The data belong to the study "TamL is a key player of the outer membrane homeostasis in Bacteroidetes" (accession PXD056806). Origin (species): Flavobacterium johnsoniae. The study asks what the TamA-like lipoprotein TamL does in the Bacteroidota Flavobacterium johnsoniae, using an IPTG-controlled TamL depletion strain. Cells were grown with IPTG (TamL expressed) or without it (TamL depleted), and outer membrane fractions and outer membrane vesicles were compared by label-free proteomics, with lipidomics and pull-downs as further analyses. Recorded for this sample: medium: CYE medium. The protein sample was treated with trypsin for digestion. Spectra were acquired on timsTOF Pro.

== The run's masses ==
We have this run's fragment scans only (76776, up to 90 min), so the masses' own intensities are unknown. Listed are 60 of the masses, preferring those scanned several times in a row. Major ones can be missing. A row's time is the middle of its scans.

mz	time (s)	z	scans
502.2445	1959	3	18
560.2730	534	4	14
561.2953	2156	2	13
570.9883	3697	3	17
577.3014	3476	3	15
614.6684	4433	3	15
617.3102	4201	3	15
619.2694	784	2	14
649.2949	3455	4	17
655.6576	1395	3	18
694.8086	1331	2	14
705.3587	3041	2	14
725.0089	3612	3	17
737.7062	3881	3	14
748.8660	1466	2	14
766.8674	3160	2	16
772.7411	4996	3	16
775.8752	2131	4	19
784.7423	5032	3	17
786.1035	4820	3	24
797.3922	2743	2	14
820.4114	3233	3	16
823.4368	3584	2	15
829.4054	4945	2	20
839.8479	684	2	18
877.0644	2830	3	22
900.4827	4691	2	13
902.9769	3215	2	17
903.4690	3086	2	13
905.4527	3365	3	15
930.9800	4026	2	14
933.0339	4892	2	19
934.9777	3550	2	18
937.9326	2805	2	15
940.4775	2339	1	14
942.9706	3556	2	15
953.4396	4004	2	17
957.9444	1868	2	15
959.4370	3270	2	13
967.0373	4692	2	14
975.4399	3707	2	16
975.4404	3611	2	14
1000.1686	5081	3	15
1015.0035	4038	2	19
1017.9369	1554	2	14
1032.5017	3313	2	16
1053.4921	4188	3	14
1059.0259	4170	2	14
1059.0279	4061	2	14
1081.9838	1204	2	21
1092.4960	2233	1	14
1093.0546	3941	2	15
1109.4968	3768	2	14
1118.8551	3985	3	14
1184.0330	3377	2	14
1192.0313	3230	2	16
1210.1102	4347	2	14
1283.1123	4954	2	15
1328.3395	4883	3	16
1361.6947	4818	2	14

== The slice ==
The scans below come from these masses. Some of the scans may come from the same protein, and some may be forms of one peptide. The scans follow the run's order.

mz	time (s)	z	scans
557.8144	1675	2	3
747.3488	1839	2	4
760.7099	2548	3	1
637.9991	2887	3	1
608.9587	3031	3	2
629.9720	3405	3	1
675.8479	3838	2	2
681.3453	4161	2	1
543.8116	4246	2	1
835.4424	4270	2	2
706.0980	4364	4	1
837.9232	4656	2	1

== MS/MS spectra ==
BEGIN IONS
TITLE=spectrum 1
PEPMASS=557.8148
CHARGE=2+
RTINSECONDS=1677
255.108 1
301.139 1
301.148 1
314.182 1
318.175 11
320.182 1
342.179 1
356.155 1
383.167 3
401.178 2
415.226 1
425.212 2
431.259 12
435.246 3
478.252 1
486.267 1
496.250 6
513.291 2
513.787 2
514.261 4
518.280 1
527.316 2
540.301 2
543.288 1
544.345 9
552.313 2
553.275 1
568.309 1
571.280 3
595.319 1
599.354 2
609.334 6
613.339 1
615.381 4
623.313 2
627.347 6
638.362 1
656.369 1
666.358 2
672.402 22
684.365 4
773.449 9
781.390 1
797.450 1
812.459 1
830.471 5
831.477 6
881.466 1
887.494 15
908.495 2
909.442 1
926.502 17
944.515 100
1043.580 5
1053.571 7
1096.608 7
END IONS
Peptide call: DVLDQLLGNK (highly likely, 90%)
Protein: a variant or close relative of CarboxypepD_reg-like domain-containing protein (Fjoh_4789, A5FAH9)
Peak labels: y3-NH3 = 301.148, y3 = 318.175, y4 = 431.259, y5-NH3 = 527.316, y5 = 544.345, b5 = 571.280, b6-H2O = 666.358, y6 = 672.402, b6 = 684.365, b7 = 797.450

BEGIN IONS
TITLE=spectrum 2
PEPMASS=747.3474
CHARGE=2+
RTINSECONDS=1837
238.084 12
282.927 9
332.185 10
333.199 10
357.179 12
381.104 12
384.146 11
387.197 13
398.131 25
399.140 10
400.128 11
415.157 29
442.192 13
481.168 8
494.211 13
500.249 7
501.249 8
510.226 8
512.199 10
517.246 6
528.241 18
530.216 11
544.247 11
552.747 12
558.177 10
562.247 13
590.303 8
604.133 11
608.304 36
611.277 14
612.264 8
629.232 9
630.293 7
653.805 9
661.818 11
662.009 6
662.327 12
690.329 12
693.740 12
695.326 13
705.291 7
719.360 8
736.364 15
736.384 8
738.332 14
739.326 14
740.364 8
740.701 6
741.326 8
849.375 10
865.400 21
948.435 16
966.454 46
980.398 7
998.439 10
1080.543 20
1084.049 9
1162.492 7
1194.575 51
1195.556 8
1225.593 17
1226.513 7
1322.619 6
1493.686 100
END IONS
Peptide call: NGQDLTEQEFNAK (almost certain, 99%)
Protein: Glutamate synthase [NADPH] large chain (SAMN05444388_106100, A0A1M5PZL2)
Peak labels: int. QDL = 357.179, b4-NH3 = 398.131, b4 = 415.157, a5 = 500.249, b5-H2O = 510.226, b5 = 528.241, y5-H2O = 590.303, y5 = 608.304, b6-H2O = 611.277, b6-NH3 = 612.264, y11(2+) = 661.818, y12(2+) = 690.329, y6 = 736.364, p-H2O(2+) = 738.332, y7 = 865.400, y8-H2O = 948.435, y8 = 966.454, b10 = 1162.492, y10 = 1194.575, y11 = 1322.619, p = 1493.686

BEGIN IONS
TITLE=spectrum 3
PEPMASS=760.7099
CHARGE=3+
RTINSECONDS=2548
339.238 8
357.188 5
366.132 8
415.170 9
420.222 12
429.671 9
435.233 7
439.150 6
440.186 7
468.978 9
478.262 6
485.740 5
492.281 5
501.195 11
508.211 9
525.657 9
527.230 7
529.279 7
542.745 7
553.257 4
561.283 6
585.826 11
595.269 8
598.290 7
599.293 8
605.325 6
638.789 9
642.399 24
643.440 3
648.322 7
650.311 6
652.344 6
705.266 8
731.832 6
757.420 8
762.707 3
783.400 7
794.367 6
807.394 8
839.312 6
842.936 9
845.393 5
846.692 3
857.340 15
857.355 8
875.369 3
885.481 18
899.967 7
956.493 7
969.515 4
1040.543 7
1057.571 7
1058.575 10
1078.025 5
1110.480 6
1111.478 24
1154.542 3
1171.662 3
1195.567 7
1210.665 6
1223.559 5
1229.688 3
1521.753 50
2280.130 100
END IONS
Peptide call: AC(+57.02)HLNTC(+57.02)PVGIATQDPELRK (almost certain, 99%)
Protein: Glutamate synthase [NADPH] large chain (SAMN05444388_106100, A0A1M5PZL2)
Peak labels: b9(2+) = 527.230, y9(2+) = 529.279, y10(2+) = 585.826, y11-H2O(2+) = 605.325, b12-H2O(2+) = 638.789, y5 = 642.399, y6 = 757.420, y14-H2O(2+) = 783.400, b7-H2O = 839.312, y15(2+) = 842.936, b7 = 857.340, y7 = 885.481, y16(2+) = 899.967, y17(2+) = 956.493, y8-NH3 = 969.515, y9-NH3 = 1040.543, y9 = 1057.571, y9 iso1 = 1058.575, b10 = 1110.480, a11 = 1195.567, y11-NH3 = 1210.665, b11 = 1223.559, p = 2280.130

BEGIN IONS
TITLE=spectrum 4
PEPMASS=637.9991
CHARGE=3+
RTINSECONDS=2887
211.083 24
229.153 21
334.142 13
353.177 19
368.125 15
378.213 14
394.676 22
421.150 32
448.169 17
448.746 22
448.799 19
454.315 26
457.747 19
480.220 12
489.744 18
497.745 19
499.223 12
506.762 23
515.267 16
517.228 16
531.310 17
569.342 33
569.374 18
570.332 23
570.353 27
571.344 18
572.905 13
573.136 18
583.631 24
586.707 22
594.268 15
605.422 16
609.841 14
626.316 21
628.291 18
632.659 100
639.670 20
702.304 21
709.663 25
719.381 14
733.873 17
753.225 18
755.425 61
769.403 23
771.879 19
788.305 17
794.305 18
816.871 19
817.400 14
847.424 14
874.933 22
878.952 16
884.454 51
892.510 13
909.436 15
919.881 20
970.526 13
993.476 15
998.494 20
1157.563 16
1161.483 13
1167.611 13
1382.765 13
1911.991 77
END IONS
Peptide call: RILADWENQQQHFVK (highly likely, 90%)
Protein: Glutamate synthase [NADPH] large chain (SAMN05444388_106100, A0A1M5PZL2)
Peak labels: y2-NH3 = 229.153, b6(2+) = 378.213, b4 = 454.315, y7(2+) = 457.747, int. NQQQ = 499.223, b5 = 569.342, b6 = 755.425, y6-NH3 = 769.403, b14-NH3(2+) = 874.933, b7 = 884.454, b8 = 998.494, y9 = 1157.563, p = 1911.991

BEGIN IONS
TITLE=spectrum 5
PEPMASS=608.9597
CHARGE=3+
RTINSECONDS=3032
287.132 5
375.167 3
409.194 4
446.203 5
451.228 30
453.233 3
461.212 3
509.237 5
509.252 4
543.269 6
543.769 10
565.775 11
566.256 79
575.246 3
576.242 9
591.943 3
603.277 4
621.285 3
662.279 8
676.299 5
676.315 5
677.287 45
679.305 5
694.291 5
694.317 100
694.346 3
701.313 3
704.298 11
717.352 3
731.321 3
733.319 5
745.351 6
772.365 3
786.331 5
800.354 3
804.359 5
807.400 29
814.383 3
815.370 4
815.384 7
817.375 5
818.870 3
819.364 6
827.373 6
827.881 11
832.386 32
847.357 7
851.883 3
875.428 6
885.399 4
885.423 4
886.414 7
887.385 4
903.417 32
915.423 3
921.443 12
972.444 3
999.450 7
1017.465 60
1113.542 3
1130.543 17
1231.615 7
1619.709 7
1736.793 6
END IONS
Peptide call: unidentified

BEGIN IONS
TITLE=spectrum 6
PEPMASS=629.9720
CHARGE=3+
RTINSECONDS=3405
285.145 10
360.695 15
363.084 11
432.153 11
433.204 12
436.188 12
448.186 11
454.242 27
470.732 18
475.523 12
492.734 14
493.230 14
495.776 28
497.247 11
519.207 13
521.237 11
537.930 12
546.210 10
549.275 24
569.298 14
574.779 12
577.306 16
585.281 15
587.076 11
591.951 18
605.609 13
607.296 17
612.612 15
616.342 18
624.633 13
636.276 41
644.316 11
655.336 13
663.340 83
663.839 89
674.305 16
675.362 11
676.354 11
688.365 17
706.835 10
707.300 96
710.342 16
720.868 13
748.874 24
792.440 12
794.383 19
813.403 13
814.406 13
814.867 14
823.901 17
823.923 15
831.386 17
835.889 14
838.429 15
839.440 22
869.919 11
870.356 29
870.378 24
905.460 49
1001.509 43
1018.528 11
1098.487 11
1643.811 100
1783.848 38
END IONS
Peptide call: NINQHLANLYADMNEK (highly likely, 90%)
Protein: Transcriptional regulator, BadM/Rrf2 family (SAMN05444388_102601, A0A1M5JLW0)
Peak labels: b6(2+) = 360.695, int. ADMN = 432.153, y4 = 521.237, b5 = 607.296, y5 = 636.276, y6 = 707.300, y7 = 870.356, b8 = 905.460, b9-NH3 = 1001.509, b9 = 1018.528

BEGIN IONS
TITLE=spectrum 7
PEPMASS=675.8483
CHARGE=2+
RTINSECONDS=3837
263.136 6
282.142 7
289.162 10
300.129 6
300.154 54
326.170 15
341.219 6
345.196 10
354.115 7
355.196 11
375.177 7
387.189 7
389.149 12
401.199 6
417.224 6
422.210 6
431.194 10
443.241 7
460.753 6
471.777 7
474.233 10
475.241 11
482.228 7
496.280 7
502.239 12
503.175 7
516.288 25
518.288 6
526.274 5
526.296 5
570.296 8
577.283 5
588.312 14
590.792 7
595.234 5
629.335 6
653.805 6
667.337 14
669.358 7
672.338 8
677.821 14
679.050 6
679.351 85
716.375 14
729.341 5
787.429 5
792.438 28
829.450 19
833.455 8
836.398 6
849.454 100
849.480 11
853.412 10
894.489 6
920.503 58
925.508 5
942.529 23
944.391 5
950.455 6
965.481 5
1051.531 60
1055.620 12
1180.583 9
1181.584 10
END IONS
Peptide call: GLEMAGLYNINR (almost certain, 99%)
Protein: CarboxypepD_reg-like domain-containing protein (Fjoh_4789, A5FAH9)
Peak labels: b3-H2O = 282.142, y2 = 289.162, b3 = 300.154, int. EMAG = 389.149, b4 = 431.194, y8(2+) = 460.753, b5 = 502.239, y4 = 516.288, y9(2+) = 526.274, y10(2+) = 590.792, p-NH3(2+) = 667.337, b7 = 672.338, y5 = 679.351, y6 = 792.438, y7 = 849.454, y8 = 920.503, y9 = 1051.531, y10 = 1180.583, y10 iso1 = 1181.584

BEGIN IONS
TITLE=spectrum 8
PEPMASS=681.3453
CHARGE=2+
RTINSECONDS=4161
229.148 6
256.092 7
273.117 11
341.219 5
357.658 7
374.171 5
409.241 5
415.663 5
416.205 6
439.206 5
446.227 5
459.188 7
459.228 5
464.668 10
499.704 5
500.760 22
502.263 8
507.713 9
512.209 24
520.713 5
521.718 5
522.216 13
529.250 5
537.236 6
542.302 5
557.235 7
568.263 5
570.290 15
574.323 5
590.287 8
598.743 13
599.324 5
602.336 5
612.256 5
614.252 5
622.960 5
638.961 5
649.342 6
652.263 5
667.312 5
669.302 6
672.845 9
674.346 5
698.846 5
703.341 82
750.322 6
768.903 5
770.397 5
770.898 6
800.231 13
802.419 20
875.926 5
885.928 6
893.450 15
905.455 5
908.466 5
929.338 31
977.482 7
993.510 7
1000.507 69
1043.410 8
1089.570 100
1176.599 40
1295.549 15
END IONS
Peptide call: NASPVMLEMIEK (highly likely, 90%)
Protein: Uncharacterized protein (SAMN05444388_108113, A0A1M5REJ3)
Peak labels: b3-NH3 = 256.092, b3 = 273.117, int. MLE = 374.171, y4-H2O = 502.263, y7 = 893.450, y9 = 1089.570, y10 = 1176.599

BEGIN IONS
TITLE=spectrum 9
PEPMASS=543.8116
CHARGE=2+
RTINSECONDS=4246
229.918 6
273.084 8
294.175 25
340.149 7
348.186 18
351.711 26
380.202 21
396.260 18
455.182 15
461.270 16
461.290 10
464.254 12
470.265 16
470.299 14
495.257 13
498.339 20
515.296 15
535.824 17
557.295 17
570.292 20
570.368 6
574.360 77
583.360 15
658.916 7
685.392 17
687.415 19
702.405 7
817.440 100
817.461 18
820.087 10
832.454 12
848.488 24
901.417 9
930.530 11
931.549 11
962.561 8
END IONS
Peptide call: GVLDQLLSNK (almost certain, 99%)
Protein: CarboxypepD_reg-like domain-containing protein (Fjoh_4789, A5FAH9)
Peak labels: y3 = 348.186, y6(2+) = 351.711, y4 = 461.270, b5-H2O = 495.257, y9(2+) = 515.296, y5 = 574.360, y6-NH3 = 685.392, y6 = 702.405, y7 = 817.440, y8 = 930.530

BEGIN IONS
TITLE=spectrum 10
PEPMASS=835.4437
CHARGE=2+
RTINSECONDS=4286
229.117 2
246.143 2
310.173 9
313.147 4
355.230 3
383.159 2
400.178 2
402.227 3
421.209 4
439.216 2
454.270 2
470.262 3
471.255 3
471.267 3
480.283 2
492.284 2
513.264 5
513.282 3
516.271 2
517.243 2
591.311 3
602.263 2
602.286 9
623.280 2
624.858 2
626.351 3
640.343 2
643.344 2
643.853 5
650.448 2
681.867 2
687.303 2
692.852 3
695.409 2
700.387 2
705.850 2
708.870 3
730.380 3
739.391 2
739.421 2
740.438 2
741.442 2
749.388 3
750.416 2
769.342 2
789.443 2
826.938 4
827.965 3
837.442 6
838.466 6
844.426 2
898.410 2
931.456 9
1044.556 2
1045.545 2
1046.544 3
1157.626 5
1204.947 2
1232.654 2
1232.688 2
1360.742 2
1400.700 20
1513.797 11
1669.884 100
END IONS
Relative to scan 9, the neutral mass is about 583.26 Da heavier. Shifted by that mass, divided by the ion's charge: that scan's y3 to 931.456 (y7 here), y4 to 1044.556 (y8 here), y5 to 1157.626 (y9 here), y6(2+) to 643.344 (y10(2+) here), y7 to 1400.700 (y11 here).
Peptide call: GVLDQLLSNKYEYK (almost certain, 99%)
Protein: CarboxypepD_reg-like domain-containing protein (Fjoh_4789, A5FAH9)
Peak labels: y2 = 310.173, y3-H2O = 421.209, y3 = 439.216, int. LDQL = 470.262, b5 = 513.264, y4 = 602.286, b6 = 626.351, y10(2+) = 643.344, y5 = 730.380, b7 = 739.421, p-NH3(2+) = 826.938, y6 = 844.426, y7 = 931.456, y8 = 1044.556, y9 = 1157.626, y11 = 1400.700, y12 = 1513.797, p = 1669.884

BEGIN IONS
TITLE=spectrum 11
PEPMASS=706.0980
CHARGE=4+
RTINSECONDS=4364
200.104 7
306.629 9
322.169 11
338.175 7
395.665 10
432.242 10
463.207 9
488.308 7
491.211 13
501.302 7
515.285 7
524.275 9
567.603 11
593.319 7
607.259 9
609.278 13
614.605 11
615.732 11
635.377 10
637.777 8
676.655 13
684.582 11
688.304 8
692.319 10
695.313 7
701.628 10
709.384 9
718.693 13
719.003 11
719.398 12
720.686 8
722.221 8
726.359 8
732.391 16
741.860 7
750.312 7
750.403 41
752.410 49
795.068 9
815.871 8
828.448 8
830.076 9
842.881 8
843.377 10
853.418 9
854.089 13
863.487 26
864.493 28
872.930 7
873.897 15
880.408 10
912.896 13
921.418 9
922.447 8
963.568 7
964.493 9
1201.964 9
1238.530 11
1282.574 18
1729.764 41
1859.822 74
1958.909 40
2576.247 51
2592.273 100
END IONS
Peptide call: TQPNHNTTTQDHQLENVLDFDIIK (highly likely, 90%)
Protein: Glutamate synthase [NADPH] large chain (SAMN05444388_106100, A0A1M5PZL2)
Peak labels: int. PNHN = 463.207, y4 = 488.308, int. LDFD = 491.211, y5 = 635.377, b12(2+) = 688.304, y6-H2O = 732.391, y6 = 750.403, y7 = 863.487, y7 iso1 = 864.493, b16-H2O(2+) = 921.418, y16(2+) = 964.493, b11 = 1238.530, b16 = 1859.822, b17 = 1958.909, y22 = 2592.273

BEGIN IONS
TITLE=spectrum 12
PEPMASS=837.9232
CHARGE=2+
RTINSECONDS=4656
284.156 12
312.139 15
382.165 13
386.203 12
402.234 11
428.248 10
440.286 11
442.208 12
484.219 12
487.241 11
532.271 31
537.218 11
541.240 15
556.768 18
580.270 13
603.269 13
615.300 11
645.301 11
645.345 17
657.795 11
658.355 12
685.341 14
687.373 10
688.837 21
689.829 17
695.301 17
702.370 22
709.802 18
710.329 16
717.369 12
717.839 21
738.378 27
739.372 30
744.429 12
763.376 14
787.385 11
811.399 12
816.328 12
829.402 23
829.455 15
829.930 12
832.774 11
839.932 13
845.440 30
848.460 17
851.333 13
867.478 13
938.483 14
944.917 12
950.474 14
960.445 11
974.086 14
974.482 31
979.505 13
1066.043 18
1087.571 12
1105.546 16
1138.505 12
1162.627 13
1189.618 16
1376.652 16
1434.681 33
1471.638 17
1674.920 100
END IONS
Peptide call: IQMNTIEEAIEDIR (highly likely, 90%)
Protein: 3,4-dihydroxy-2-butanone 4-phosphate synthase (ribB, A5FI32)
Peak labels: y3-NH3 = 386.203, b4 = 487.241, y4 = 532.271, y5 = 645.345, p-NH3(2+) = 829.402, y7 = 845.440, y8 = 974.482, y9 = 1087.571

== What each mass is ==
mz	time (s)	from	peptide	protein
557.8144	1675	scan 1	DVLDQLLGNK	a variant or close relative of CarboxypepD_reg-like domain-containing protein (A5FAH9)
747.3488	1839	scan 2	NGQDLTEQEFNAK	Glutamate synthase [NADPH] large chain (A0A1M5PZL2)
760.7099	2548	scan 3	AC(+57.02)HLNTC(+57.02)PVGIATQDPELRK	Glutamate synthase [NADPH] large chain (A0A1M5PZL2)
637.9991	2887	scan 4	RILADWENQQQHFVK	Glutamate synthase [NADPH] large chain (A0A1M5PZL2)
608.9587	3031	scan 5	no label	-
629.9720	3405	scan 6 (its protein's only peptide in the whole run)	NINQHLANLYADMNEK	Transcriptional regulator, BadM/Rrf2 family (A0A1M5JLW0) (rests on one peptide)
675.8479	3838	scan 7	GLEMAGLYNINR	CarboxypepD_reg-like domain-containing protein (A5FAH9)
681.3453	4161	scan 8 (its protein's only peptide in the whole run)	NASPVMLEMIEK	Uncharacterized protein (A0A1M5REJ3) (rests on one peptide)
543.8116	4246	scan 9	GVLDQLLSNK	CarboxypepD_reg-like domain-containing protein (A5FAH9)
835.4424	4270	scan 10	GVLDQLLSNKYEYK	CarboxypepD_reg-like domain-containing protein (A5FAH9)
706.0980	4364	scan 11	TQPNHNTTTQDHQLENVLDFDIIK	Glutamate synthase [NADPH] large chain (A0A1M5PZL2)
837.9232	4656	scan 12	IQMNTIEEAIEDIR	ribB

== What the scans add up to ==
- Scans 1, 7, 9 and 10: 4 peptides of CarboxypepD_reg-like domain-containing protein (Fjoh_4789, A5FAH9) or of its close relatives.
- Scans 2, 3, 4 and 11: 4 peptides of Glutamate synthase [NADPH] large chain (SAMN05444388_106100, A0A1M5PZL2). These scans cover residues 164-176, 1143-1162, 1232-1255 and 1480-1494 of its 1519 residues.